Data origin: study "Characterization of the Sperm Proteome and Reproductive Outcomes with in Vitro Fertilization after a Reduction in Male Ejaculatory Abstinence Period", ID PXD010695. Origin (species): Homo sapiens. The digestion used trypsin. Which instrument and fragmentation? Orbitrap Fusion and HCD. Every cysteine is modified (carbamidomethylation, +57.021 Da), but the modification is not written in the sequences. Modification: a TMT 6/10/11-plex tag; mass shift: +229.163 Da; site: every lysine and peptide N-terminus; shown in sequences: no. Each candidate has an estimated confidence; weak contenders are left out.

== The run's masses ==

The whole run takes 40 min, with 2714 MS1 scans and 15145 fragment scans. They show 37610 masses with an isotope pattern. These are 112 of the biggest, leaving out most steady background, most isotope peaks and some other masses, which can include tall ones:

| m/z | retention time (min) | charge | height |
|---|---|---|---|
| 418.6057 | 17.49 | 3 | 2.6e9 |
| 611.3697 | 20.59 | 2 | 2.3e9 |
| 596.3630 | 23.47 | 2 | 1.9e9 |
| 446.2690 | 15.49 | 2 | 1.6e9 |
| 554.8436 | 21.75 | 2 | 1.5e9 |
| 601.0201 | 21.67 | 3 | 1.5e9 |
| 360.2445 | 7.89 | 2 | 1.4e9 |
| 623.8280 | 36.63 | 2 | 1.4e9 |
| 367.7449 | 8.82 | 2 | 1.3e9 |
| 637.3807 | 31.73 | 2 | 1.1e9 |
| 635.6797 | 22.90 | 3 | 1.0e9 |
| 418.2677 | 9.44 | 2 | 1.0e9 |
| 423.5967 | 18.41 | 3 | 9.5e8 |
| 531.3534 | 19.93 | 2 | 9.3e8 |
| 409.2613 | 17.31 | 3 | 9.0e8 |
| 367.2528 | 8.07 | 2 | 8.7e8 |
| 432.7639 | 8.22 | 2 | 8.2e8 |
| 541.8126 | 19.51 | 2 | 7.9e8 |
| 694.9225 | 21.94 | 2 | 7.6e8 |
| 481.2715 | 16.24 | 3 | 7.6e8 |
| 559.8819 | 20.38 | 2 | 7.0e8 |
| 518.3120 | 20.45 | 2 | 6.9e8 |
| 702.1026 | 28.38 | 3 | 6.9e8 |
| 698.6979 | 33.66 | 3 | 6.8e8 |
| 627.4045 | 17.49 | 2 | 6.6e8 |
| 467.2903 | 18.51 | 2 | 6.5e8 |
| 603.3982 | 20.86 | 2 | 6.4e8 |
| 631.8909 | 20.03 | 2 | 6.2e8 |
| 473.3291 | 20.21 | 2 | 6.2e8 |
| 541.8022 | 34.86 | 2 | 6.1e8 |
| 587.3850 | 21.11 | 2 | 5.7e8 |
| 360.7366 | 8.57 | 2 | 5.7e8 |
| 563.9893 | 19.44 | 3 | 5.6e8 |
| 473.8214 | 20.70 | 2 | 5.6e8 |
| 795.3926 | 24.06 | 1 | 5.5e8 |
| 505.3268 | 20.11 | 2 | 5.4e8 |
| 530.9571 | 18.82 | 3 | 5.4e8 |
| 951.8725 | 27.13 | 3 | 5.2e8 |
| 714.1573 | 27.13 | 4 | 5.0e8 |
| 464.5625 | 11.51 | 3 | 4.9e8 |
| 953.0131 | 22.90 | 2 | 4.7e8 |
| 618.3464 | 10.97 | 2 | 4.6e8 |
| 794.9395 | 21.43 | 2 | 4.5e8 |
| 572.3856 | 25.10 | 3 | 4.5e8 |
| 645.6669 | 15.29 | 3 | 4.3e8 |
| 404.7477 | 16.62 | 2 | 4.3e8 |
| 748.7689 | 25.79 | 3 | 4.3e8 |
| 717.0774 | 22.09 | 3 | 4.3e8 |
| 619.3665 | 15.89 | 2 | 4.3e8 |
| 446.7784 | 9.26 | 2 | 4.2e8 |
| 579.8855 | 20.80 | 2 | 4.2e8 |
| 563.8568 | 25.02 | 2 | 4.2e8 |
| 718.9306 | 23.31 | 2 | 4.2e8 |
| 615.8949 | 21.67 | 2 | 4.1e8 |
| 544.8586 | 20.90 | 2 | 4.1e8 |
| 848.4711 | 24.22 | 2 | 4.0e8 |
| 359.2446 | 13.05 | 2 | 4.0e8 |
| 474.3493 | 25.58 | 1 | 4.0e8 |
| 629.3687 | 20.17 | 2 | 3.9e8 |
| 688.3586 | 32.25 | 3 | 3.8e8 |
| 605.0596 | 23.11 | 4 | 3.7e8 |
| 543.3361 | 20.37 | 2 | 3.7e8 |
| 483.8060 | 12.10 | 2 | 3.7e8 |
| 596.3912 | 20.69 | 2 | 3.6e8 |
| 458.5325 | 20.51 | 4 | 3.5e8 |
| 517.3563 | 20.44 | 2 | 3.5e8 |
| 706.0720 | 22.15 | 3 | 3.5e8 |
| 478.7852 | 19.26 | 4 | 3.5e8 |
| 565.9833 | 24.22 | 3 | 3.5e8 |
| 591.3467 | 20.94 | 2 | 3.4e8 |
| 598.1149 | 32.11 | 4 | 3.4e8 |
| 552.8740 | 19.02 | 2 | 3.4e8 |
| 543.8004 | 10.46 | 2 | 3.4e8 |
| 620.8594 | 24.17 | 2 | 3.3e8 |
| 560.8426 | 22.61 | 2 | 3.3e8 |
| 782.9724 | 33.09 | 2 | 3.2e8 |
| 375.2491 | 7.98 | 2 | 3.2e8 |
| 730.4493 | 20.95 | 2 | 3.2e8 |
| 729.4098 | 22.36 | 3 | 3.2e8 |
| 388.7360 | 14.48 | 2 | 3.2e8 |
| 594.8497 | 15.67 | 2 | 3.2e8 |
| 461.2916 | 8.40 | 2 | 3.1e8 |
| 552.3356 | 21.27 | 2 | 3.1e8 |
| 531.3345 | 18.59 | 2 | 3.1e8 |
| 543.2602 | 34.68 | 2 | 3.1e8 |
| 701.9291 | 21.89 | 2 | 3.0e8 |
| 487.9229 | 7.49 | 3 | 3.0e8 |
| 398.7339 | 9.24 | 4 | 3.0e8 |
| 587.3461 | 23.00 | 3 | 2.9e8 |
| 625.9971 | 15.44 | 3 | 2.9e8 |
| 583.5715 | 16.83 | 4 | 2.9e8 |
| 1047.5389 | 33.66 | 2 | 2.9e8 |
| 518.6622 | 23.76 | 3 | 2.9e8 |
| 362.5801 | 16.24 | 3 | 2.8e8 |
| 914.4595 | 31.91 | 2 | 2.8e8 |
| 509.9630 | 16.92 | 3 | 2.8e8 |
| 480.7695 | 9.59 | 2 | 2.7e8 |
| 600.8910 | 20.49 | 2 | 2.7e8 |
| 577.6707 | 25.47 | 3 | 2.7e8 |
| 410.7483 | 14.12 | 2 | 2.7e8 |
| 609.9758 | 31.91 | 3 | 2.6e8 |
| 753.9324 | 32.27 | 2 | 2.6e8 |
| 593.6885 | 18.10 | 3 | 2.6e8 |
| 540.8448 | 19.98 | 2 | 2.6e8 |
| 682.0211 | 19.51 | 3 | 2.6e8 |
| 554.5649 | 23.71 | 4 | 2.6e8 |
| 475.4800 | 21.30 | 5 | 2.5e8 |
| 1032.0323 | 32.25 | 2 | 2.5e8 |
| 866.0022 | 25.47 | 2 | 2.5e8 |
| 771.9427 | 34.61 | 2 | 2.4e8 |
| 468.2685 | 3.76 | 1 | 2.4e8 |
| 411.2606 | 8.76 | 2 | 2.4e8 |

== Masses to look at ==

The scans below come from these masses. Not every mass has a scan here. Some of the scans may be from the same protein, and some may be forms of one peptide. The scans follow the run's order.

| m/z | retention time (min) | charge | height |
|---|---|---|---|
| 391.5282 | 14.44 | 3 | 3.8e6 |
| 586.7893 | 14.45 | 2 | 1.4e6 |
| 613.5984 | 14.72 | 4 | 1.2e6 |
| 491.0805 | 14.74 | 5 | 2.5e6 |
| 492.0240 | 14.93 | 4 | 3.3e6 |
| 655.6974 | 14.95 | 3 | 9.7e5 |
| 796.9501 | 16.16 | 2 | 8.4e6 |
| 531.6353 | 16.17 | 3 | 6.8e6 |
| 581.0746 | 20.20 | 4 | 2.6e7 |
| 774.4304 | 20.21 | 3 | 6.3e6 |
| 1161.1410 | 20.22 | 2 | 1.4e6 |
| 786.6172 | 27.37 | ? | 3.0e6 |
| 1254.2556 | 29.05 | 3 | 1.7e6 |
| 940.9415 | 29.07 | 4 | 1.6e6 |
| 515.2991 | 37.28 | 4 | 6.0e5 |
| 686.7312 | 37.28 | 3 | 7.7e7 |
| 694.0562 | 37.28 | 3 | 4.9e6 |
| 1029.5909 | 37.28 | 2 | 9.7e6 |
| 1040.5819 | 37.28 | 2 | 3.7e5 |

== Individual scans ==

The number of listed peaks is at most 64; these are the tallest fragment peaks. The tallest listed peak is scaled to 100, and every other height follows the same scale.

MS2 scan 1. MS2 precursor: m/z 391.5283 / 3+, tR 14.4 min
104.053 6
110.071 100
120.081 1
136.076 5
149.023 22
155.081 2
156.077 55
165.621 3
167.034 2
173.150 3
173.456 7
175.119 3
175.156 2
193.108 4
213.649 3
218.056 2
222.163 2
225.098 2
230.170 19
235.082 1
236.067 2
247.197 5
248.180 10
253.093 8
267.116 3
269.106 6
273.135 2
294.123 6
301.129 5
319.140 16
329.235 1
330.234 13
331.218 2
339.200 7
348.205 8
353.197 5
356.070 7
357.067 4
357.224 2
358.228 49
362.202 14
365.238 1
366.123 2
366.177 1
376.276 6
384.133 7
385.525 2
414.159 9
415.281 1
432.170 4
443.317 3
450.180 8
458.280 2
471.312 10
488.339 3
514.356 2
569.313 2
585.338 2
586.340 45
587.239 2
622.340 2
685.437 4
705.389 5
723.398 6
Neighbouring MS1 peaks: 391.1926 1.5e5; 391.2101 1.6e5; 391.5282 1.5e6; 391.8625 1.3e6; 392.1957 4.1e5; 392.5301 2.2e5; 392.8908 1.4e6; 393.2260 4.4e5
Interpreted peaks: 156.077: y1; 319.140: y2; 450.180: y3; 587.239: y4; 294.123: y4^2+; 358.228: b1; 471.312: b2; 586.340: b3; 723.398: b4; 362.202: b4^2+; 301.129: y2-H2O; 432.170: y3-H2O; 569.313: b3-NH3; 705.389: b4-H2O; 353.197: b4-H2O^2+; 330.234: a1; 443.317: a2; 385.525: precursor-H2O^3+; 225.098: int. DH-CO; 253.093: int. DH; 269.106: int. HM; 366.177: int. IDH; 384.133: int. DHM; 104.053: imm. M; 110.071: imm. H; 136.076: imm. Y; 230.170: intact tag
Leading candidate: QIDHMYH
Posterior probability: 99%
Alternative assignments: none found

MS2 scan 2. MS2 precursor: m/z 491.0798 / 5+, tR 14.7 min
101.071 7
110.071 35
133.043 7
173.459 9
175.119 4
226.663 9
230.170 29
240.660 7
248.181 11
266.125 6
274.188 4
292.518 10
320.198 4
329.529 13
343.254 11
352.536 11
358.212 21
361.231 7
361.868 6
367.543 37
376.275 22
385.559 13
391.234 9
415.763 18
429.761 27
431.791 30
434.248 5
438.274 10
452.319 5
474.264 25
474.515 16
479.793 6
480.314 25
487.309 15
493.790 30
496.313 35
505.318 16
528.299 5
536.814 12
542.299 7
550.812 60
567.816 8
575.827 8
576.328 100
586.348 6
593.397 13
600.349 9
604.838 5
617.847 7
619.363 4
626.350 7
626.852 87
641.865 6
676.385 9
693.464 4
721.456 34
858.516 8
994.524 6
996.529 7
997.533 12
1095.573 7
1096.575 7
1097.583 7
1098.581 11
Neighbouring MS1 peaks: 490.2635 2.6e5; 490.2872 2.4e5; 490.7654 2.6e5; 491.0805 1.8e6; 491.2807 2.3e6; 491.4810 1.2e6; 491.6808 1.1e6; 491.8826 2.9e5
Interpreted peaks: 376.275: y1; 505.318: y2; 431.791: y3^2+; 496.313: y4^2+; 576.328: y5^2+; 626.852: y6^2+; 676.385: y7^2+; 343.254: b1; 480.314: b2; 240.660: b2^2+; 593.397: b3; 721.456: b4; 361.231: b4^2+; 858.516: b5; 429.761: b5^2+; 493.790: b6^2+; 329.529: b6^3+; 550.812: b7^2+; 367.543: b7^3+; 600.349: b8^2+; 434.248: b9^3+; 487.309: y2-H2O; 567.816: y5-NH3^2+; 617.847: y6-H2O^2+; 542.299: b7-NH3^2+; 641.865: b9-H2O^2+; 452.319: a2; 693.464: a4; 266.125: int. QH; 101.071: imm. Q; 110.071: imm. H; 133.043: imm. C(cam); 230.170: intact tag
Leading candidate: LHLQHQNVTCEKEK
Posterior probability: 99%
Alternative assignments: none found

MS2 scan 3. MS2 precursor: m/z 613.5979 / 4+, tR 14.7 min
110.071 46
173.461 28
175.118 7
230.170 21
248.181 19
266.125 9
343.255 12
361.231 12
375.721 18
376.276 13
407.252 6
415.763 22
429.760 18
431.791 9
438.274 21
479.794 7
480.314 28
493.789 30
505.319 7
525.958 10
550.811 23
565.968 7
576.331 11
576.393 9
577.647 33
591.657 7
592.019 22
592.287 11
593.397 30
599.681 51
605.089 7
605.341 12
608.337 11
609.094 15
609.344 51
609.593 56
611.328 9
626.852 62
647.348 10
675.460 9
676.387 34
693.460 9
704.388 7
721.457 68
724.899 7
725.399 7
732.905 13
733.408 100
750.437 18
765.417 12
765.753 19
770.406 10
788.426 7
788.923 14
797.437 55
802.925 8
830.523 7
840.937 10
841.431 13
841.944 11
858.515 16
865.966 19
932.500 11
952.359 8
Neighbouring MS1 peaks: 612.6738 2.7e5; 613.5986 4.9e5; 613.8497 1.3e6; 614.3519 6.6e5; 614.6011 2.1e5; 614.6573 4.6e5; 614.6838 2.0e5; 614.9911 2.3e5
The same neutral mass as scan 2, in a different charge state and at about the same time. Recurring here: scan 2's b6^2+, b7^2+, y1, y2, y3^2+, y5^2+, y6^2+ and y7^2+.
Interpreted peaks: 376.276: y1; 505.319: y2; 431.791: y3^2+; 576.331: y5^2+; 626.852: y6^2+; 676.387: y7^2+; 733.408: y8^2+; 797.437: y9^2+; 865.966: y10^2+; 577.647: y10^3+; 343.255: b1; 480.314: b2; 593.397: b3; 721.457: b4; 361.231: b4^2+; 858.515: b5; 429.760: b5^2+; 493.789: b6^2+; 550.811: b7^2+; 724.899: y8-NH3^2+; 788.426: y9-H2O^2+; 788.923: y9-NH3^2+; 693.460: a4; 830.523: a5; 609.094: precursor-H2O^4+; 609.344: precursor-NH3^4+; 266.125: int. QH; 110.071: imm. H; 230.170: intact tag; 609.593: precursor-NH3^4+ iso1; 725.399: y8-NH3^2+ iso1
Leading candidate: LHLQHQNVTCEKEK
Posterior probability: 99%
Alternative assignments: none found

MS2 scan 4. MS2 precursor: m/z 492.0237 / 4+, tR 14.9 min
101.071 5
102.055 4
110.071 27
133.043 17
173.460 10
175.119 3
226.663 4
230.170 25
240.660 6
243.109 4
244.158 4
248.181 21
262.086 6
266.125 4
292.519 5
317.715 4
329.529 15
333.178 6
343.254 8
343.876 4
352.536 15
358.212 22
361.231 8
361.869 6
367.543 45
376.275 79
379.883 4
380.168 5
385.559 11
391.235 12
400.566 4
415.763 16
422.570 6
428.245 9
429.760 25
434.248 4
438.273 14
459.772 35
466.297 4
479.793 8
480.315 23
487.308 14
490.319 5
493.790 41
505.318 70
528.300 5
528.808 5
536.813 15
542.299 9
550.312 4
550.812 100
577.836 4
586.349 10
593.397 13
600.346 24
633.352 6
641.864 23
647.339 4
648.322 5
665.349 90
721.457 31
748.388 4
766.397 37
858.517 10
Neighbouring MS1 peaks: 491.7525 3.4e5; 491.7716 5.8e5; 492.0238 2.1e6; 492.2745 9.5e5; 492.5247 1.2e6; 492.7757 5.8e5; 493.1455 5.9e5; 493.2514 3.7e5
Against scan 3, this peptide measures about 486.30 Da lighter. Recurring here: scan 3's b4, b4^2+, b5, b5^2+, b6^2+, b7^2+, y1 and y2. Shifted by that mass, divided by the ion's charge: that scan's y5^2+ to 333.178 (y3^2+ here).
Interpreted peaks: 376.275: y1; 505.318: y2; 665.349: y3; 333.178: y3^2+; 766.397: y4; 343.254: b1; 480.315: b2; 240.660: b2^2+; 593.397: b3; 721.457: b4; 361.231: b4^2+; 858.517: b5; 429.760: b5^2+; 493.790: b6^2+; 329.529: b6^3+; 550.812: b7^2+; 367.543: b7^3+; 600.346: b8^2+; 400.566: b8^3+; 434.248: b9^3+; 487.308: y2-H2O; 244.158: y2-H2O^2+; 647.339: y3-H2O; 648.322: y3-NH3; 748.388: y4-H2O; 542.299: b7-NH3^2+; 641.864: b9-H2O^2+; 243.109: int. QN; 262.086: int. TC; 266.125: int. QH; 380.168: int. HQN; 101.071: imm. Q; 102.055: imm. E; 110.071: imm. H; 133.043: imm. C(cam); 230.170: intact tag
Leading candidate: LHLQHQNVTCEK
Posterior probability: 99%
Alternative assignments: none found

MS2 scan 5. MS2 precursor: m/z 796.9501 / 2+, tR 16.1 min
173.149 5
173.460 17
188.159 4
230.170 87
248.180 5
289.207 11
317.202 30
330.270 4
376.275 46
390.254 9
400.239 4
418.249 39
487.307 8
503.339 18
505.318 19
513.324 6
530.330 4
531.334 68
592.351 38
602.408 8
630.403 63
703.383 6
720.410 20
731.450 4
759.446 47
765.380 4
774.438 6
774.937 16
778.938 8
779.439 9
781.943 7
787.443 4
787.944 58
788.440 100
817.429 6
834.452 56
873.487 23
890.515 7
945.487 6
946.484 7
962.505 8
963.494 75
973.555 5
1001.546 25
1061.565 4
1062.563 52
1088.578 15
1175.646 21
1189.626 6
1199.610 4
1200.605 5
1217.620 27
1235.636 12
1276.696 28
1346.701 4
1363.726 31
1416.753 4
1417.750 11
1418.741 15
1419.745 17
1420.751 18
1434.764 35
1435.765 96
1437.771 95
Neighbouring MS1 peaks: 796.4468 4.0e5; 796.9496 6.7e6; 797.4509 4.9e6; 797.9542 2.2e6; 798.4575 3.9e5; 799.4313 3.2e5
Interpreted peaks: 376.275: y1; 505.318: y2; 592.351: y3; 720.410: y4; 834.452: y5; 963.494: y6; 1062.563: y7; 1175.646: y8; 1276.696: y9; 317.202: b1; 418.249: b2; 531.334: b3; 630.403: b4; 759.446: b5; 873.487: b6; 1001.546: b7; 1088.578: b8; 1217.620: b9; 487.307: y2-H2O; 703.383: y4-NH3; 817.429: y5-NH3; 945.487: y6-H2O; 400.239: b2-H2O; 513.324: b3-H2O; 1199.610: b9-H2O; 1200.605: b9-NH3; 289.207: a1; 390.254: a2; 503.339: a3; 602.408: a4; 731.450: a5; 973.555: a7; 1189.626: a9; 787.944: precursor-H2O^2+; 788.440: precursor-NH3^2+; 230.170: intact tag; 946.484: y6-H2O iso1
Leading candidate: STLVENQSEK
Posterior probability: 99%
Alternative assignments: none found

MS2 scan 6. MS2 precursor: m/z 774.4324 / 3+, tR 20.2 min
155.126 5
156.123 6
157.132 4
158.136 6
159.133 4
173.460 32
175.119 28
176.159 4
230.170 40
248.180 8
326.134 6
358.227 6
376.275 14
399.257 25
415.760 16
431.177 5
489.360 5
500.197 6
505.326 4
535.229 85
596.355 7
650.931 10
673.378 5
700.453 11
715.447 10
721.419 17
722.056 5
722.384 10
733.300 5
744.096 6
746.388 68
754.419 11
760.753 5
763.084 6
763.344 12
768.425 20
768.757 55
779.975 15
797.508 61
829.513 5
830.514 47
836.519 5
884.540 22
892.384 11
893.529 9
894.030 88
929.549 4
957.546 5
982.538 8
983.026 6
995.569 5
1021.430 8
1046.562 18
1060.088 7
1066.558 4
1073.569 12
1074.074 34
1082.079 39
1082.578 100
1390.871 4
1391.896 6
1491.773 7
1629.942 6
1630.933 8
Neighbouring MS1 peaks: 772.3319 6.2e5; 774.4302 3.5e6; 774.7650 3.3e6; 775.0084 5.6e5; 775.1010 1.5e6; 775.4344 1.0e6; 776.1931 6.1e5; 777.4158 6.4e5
Interpreted peaks: 175.119: y1; 535.229: y4; 763.344: y6; 892.384: y7; 1021.430: y8; 1491.773: y10; 746.388: y10^2+; 982.538: y12^2+; 358.227: b1; 830.514: b3; 415.760: b3^2+; 650.931: b5^2+; 715.447: b6^2+; 779.975: b7^2+; 836.519: b8^2+; 894.030: b9^2+; 929.549: b10^2+; 768.425: precursor-H2O^3+; 768.757: precursor-NH3^3+; 230.170: intact tag
Leading candidate: QKDLKEELDACER
Posterior probability: 99%
Alternative assignments: none found

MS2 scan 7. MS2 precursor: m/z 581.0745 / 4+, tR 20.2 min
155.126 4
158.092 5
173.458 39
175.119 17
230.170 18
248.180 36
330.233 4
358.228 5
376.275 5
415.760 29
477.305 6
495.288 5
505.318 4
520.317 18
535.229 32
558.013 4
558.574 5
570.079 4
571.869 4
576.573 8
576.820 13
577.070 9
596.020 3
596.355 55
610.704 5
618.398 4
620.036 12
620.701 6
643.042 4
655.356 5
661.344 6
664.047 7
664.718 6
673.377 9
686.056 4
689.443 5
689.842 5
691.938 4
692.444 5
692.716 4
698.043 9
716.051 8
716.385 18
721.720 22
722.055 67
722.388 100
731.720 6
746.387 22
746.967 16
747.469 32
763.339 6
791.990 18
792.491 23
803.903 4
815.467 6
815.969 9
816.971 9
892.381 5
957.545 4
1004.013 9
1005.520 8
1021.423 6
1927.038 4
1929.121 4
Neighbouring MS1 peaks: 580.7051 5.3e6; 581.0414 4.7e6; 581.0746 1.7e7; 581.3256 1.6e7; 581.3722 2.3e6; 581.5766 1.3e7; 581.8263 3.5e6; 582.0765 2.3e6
Same neutral mass as scan 6, in a different charge state and at about the same time. Shared peaks include that scan's b1, b3^2+, y1, y4, y6, y7, y8 and y10^2+.
Interpreted peaks: 175.119: y1; 535.229: y4; 763.339: y6; 892.381: y7; 1021.423: y8; 689.842: y9^2+; 746.387: y10^2+; 803.903: y11^2+; 655.356: y12^3+; 358.228: b1; 415.760: b3^2+; 477.305: b6^3+; 520.317: b7^3+; 558.013: b8^3+; 596.355: b9^3+; 620.036: b10^3+; 673.377: b11^3+; 716.385: b12^3+; 158.092: y1-NH3; 330.233: a1; 576.573: precursor-H2O^4+; 576.820: precursor-NH3^4+; 230.170: intact tag; 577.070: precursor-NH3^4+ iso1
Leading candidate: QKDLKEELDACER
Posterior probability: 99%
Alternative assignments: none found

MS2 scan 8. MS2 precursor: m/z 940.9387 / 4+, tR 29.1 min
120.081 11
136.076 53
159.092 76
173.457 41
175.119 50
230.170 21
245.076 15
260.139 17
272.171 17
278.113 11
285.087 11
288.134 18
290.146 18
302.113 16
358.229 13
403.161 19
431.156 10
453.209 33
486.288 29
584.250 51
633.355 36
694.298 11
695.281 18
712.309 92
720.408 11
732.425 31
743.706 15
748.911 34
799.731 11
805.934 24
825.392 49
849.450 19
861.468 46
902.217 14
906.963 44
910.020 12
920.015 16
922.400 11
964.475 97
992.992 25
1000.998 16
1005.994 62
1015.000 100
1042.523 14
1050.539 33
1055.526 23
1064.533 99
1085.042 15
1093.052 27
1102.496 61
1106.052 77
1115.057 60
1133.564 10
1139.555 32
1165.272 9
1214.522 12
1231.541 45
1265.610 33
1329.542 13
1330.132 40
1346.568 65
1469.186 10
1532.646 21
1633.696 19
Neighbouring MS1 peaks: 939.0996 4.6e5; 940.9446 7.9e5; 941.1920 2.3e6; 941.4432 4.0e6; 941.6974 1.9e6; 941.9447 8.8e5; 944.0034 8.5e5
Interpreted peaks: 175.119: y1; 290.146: y2; 453.209: y3; 584.250: y4; 712.309: y5; 825.392: y6; 1102.496: y8; 1231.541: y9; 1346.568: y10; 1532.646: y11; 1633.696: y12; 358.229: b1; 486.288: b2; 633.355: b3; 732.425: b4; 861.468: b5; 1139.555: b7; 748.911: b8^2+; 805.934: b9^2+; 849.450: b10^2+; 906.963: b11^2+; 964.475: b12^2+; 1015.000: b13^2+; 1064.533: b14^2+; 1115.057: b15^2+; 1265.610: b17^2+; 1330.132: b18^2+; 694.298: y5-H2O; 695.281: y5-NH3; 922.400: y7-NH3; 1214.522: y9-NH3; 1329.542: y10-NH3; 1005.994: b13-H2O^2+; 1055.526: b14-H2O^2+; 1106.052: b15-H2O^2+; 245.076: int. DE; 260.139: int. TW-CO; 278.113: int. YN; 288.134: int. TW; 302.113: int. WD; 403.161: int. TWD; 431.156: int. WDE; 120.081: imm. F; 136.076: imm. Y; 159.092: imm. W; 230.170: intact tag
Leading candidate: QQFVEYDKNSDDTVTWDEYNIQMYDR
Posterior probability: 90%
Alternative assignments: none found

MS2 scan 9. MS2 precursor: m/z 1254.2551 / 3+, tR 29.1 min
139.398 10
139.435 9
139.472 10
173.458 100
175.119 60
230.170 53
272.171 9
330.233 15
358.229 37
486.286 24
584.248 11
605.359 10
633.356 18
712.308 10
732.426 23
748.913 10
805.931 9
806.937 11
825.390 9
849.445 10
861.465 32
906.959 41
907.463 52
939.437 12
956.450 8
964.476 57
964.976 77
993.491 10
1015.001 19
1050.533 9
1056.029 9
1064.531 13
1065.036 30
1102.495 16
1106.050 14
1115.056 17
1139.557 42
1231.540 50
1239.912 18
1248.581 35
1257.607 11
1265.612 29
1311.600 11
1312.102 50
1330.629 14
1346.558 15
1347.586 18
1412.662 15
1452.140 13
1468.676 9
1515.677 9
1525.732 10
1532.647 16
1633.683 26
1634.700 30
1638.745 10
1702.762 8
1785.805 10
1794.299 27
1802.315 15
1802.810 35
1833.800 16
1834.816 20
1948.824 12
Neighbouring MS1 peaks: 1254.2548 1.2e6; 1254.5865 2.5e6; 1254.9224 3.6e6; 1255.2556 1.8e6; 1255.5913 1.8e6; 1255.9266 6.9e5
Same neutral mass as scan 8, in a different charge state and at about the same time. Recurring here: that scan's y4, y5, y6, y8, y9, y10, y11 and y12.
Interpreted peaks: 175.119: y1; 584.248: y4; 712.308: y5; 825.390: y6; 939.437: y7; 1102.495: y8; 1231.540: y9; 1346.558: y10; 1532.647: y11; 1633.683: y12; 1833.800: y14; 1948.824: y15; 1311.600: y19^2+; 358.229: b1; 486.286: b2; 633.356: b3; 732.426: b4; 861.465: b5; 1139.557: b7; 748.913: b8^2+; 805.931: b9^2+; 849.445: b10^2+; 906.959: b11^2+; 964.476: b12^2+; 1015.001: b13^2+; 1064.531: b14^2+; 1115.056: b15^2+; 1265.612: b17^2+; 1468.676: b20^2+; 1056.029: b14-NH3^2+; 1106.050: b15-H2O^2+; 330.233: a1; 605.359: a3; 1248.581: precursor-NH3^3+; 230.170: intact tag; 907.463: b11^2+ iso1; 964.976: b12^2+ iso1; 1065.036: b14^2+ iso1; 1634.700: y12 iso1; 1834.816: y14 iso1
Leading candidate: QQFVEYDKNSDDTVTWDEYNIQMYDR
Posterior probability: 99%
Alternative assignments: none found

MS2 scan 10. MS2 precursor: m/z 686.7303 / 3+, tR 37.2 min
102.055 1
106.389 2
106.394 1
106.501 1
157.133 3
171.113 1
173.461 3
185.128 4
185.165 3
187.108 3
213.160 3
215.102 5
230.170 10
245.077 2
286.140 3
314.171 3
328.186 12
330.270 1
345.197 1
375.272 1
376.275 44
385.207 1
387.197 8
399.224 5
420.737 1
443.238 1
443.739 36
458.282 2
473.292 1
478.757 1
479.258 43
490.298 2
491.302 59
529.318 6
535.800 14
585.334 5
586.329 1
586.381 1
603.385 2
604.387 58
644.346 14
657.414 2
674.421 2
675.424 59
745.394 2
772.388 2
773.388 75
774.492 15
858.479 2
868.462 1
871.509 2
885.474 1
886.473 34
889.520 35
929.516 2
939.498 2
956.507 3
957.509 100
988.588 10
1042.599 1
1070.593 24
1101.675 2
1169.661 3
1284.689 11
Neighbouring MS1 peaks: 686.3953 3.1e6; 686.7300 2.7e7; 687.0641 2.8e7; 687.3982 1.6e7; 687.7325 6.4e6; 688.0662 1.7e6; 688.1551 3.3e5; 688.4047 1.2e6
Interpreted peaks: 376.275: y1; 491.302: y2; 604.387: y3; 675.424: y4; 774.492: y5; 889.520: y6; 988.588: y7; 1101.675: y8; 345.197: b1; 458.282: b2; 529.318: b3; 644.346: b4; 773.388: b5; 886.473: b6; 957.509: b7; 1070.593: b8; 1169.661: b9; 1284.689: b10; 473.292: y2-H2O; 586.381: y3-H2O; 657.414: y4-H2O; 871.509: y6-H2O; 868.462: b6-H2O; 939.498: b7-H2O; 745.394: a5; 858.479: a6; 929.516: a7; 1042.599: a8; 157.133: int. LA-CO; 171.113: int. VA; 185.128: int. LA; 185.165: int. LV-CO; 187.108: int. VD-CO; 213.160: int. LV; 215.102: int. VD; 245.077: int. DE; 286.140: int. DVA; 314.171: int. ELA; 328.186: int. LVD; 385.207: int. VDVA; 399.224: int. ALVD; 102.055: imm. E; 230.170: intact tag
Leading candidate: DLADELALVDVALDK
Posterior probability: 99%
Alternative assignments: none found

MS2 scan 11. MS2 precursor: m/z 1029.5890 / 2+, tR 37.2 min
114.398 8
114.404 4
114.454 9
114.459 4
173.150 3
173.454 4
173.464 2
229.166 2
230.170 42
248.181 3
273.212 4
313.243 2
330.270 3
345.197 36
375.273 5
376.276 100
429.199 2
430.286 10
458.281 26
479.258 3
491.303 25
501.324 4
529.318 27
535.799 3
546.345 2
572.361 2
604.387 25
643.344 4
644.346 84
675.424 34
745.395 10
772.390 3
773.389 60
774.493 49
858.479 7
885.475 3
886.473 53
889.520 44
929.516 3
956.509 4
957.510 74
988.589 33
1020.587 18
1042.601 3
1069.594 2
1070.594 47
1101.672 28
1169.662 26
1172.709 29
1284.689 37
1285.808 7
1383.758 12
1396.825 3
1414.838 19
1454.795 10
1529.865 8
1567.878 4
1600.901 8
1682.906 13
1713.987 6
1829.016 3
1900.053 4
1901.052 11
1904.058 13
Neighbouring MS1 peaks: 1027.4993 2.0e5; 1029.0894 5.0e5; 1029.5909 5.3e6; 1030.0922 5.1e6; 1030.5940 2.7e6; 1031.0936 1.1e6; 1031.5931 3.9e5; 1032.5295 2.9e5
The same neutral mass as scan 10, at another charge and at about the same time. Shared peaks include that scan's y1, y2, y3, y4, y5, y6, y7 and y8.
Interpreted peaks: 376.276: y1; 491.303: y2; 604.387: y3; 675.424: y4; 774.493: y5; 889.520: y6; 988.589: y7; 1101.672: y8; 1172.709: y9; 1414.838: y11; 1529.865: y12; 1600.901: y13; 1713.987: y14; 345.197: b1; 458.281: b2; 529.318: b3; 644.346: b4; 773.389: b5; 886.473: b6; 957.510: b7; 1070.594: b8; 1169.662: b9; 1284.689: b10; 1383.758: b11; 1454.795: b12; 1567.878: b13; 1682.906: b14; 1396.825: y11-H2O; 430.286: a2; 501.324: a3; 745.395: a5; 858.479: a6; 929.516: a7; 1042.601: a8; 1020.587: precursor-H2O^2+; 429.199: int. LADE; 230.170: intact tag
Leading candidate: DLADELALVDVALDK
Posterior probability: 99%
Alternative assignments: none found

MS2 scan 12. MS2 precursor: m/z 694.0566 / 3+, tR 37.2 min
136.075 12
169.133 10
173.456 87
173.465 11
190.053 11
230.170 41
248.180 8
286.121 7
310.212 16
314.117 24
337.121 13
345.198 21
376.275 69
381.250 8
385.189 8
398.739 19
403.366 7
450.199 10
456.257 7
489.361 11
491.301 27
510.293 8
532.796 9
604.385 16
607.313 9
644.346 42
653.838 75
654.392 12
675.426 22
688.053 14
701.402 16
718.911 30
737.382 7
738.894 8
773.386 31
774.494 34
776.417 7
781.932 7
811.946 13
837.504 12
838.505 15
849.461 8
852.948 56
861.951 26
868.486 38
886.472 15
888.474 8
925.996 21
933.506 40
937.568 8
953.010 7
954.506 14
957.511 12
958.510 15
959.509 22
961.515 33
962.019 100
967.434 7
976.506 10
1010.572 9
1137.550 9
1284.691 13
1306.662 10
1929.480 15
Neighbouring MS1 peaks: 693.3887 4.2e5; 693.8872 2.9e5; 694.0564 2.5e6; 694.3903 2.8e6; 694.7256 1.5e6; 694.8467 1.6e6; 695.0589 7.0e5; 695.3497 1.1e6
Against scan 10, the neutral mass is about 21.98 Da heavier. The peaks in common include that scan's b5, b6, b7, y1, y2, y3, y4 and y5. Shifted by that mass: scan 10's b10 to 1306.662, y7 to 1010.572.
Interpreted peaks: 376.275: y1; 491.301: y2; 604.385: y3; 675.426: y4; 774.494: y5; 456.257: y6^2+; 1010.572: y7; 654.392: y10^2+; 718.911: y11^2+; 811.946: y13^2+; 868.486: y14^2+; 345.198: b1; 644.346: b4; 773.386: b5; 886.472: b6; 957.511: b7; 1306.662: b10; 688.053: precursor-H2O^3+; 230.170: intact tag
Leading candidate: DLADELALVDVALDK with a sodium ion in place of a proton (+21.982 Da); the site is not settled
Posterior probability: 90%
Alternative assignments: none found

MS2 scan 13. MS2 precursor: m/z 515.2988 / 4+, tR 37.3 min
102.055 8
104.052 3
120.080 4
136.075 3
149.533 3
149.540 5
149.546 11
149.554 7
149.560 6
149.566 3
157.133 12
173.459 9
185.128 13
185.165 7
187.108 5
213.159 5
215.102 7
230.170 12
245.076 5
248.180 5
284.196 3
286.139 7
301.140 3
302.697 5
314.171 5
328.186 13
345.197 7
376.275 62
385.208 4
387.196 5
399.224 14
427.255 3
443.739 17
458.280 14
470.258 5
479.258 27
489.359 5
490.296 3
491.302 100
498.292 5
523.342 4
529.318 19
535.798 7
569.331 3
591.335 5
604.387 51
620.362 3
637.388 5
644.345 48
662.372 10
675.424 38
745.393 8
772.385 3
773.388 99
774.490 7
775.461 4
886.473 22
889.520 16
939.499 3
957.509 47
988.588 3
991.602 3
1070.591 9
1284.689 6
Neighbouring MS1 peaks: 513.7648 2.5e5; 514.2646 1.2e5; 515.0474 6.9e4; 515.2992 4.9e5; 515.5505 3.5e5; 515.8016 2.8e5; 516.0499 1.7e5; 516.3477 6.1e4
Same neutral mass as scan 11, at another charge and at about the same time. Recurring here: that scan's b10, y1, y2, y3, y4, y5, y6 and y7.
Interpreted peaks: 376.275: y1; 491.302: y2; 604.387: y3; 302.697: y3^2+; 675.424: y4; 774.490: y5; 889.520: y6; 988.588: y7; 345.197: b1; 458.280: b2; 529.318: b3; 644.345: b4; 773.388: b5; 886.473: b6; 957.509: b7; 1070.591: b8; 1284.689: b10; 939.499: b7-H2O; 745.393: a5; 157.133: int. LA-CO; 185.128: int. LA; 185.165: int. LV-CO; 187.108: int. VD-CO; 213.159: int. LV; 215.102: int. VD; 245.076: int. DE; 284.196: int. ALV; 286.139: int. DVA; 314.171: int. ELA; 328.186: int. LVD; 385.208: int. VDVA; 399.224: int. ALVD; 427.255: int. ELAL; 102.055: imm. E; 230.170: intact tag
Leading candidate: DLADELALVDVALDK
Posterior probability: 99%
Alternative assignments: none found

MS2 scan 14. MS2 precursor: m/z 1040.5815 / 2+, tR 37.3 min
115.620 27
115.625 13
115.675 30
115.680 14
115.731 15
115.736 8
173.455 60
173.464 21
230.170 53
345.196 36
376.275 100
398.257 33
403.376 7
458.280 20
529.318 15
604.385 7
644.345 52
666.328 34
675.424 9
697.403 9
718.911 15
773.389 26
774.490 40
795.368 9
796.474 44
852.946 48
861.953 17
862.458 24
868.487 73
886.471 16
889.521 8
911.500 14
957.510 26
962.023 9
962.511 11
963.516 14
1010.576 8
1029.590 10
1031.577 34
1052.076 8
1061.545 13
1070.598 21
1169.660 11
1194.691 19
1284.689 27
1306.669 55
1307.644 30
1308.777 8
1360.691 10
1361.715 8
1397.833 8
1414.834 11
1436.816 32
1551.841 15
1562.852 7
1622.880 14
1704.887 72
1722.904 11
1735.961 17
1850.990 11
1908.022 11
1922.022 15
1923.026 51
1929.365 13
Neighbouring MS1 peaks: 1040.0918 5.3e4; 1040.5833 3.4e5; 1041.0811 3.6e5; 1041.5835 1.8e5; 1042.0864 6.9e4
Same neutral mass as scan 12, in a different charge state and at about the same time. The peaks in common include scan 12's b10, y1, y3, y4, y5, y7, y11^2+ and y14^2+.
Interpreted peaks: 376.275: y1; 604.385: y3; 675.424: y4; 774.490: y5; 911.500: y6; 1010.576: y7; 1194.691: y9; 1436.816: y11; 718.911: y11^2+; 1551.841: y12; 1622.880: y13; 1735.961: y14; 868.487: y14^2+; 345.196: b1; 458.280: b2; 529.318: b3; 644.345: b4; 773.389: b5; 886.471: b6; 957.510: b7; 1070.598: b8; 1169.660: b9; 1306.669: b10; 1704.887: b14; 1031.577: precursor-H2O^2+; 230.170: intact tag
Leading candidate: DLADELALVDVALDK plus a sodium ion in place of a proton (+21.982 Da), site not determined
Posterior probability: 90%
Alternative assignments: none found

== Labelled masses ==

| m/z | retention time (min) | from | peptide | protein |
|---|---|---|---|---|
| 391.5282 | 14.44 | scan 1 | QIDHMYH | ACSBG2 |
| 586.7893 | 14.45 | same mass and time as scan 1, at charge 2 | QIDHMYH | ACSBG2 |
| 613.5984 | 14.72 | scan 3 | LHLQHQNVTCEKEK | CCDC136 |
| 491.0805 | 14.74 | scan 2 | LHLQHQNVTCEKEK | CCDC136 |
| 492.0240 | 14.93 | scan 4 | LHLQHQNVTCEK | CCDC136 |
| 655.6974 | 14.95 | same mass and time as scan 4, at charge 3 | LHLQHQNVTCEK | CCDC136 |
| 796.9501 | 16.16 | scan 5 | STLVENQSEK | CCDC136 |
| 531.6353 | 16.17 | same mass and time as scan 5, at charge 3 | STLVENQSEK | CCDC136 |
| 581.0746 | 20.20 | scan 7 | QKDLKEELDACER | CCDC136 |
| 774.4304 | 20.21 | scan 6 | QKDLKEELDACER | CCDC136 |
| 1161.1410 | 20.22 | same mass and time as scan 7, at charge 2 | QKDLKEELDACER | CCDC136 |
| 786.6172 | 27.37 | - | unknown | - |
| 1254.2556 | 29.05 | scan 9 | QQFVEYDKNSDDTVTWDEYNIQMYDR | RCN2 |
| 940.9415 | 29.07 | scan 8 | QQFVEYDKNSDDTVTWDEYNIQMYDR | RCN2 |
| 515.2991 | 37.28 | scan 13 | DLADELALVDVALDK | LDHC |
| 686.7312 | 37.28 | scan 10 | DLADELALVDVALDK | LDHC |
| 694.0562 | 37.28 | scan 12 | DLADELALVDVALDK plus a sodium ion in place of a proton (+21.982 Da), site not determined | LDHC |
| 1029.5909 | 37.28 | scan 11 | DLADELALVDVALDK | LDHC |
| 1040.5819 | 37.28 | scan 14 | DLADELALVDVALDK and a sodium ion in place of a proton (+21.982 Da), position not fixed by the fragments | LDHC |

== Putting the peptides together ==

- Scans 2, 3, 4, 5, 6 and 7: 4 peptides of Coiled-coil domain-containing protein 136 (CCDC136, Q96JN2). These scans cover residues 407-416, 425-438 and 888-900 of its 1154 residues.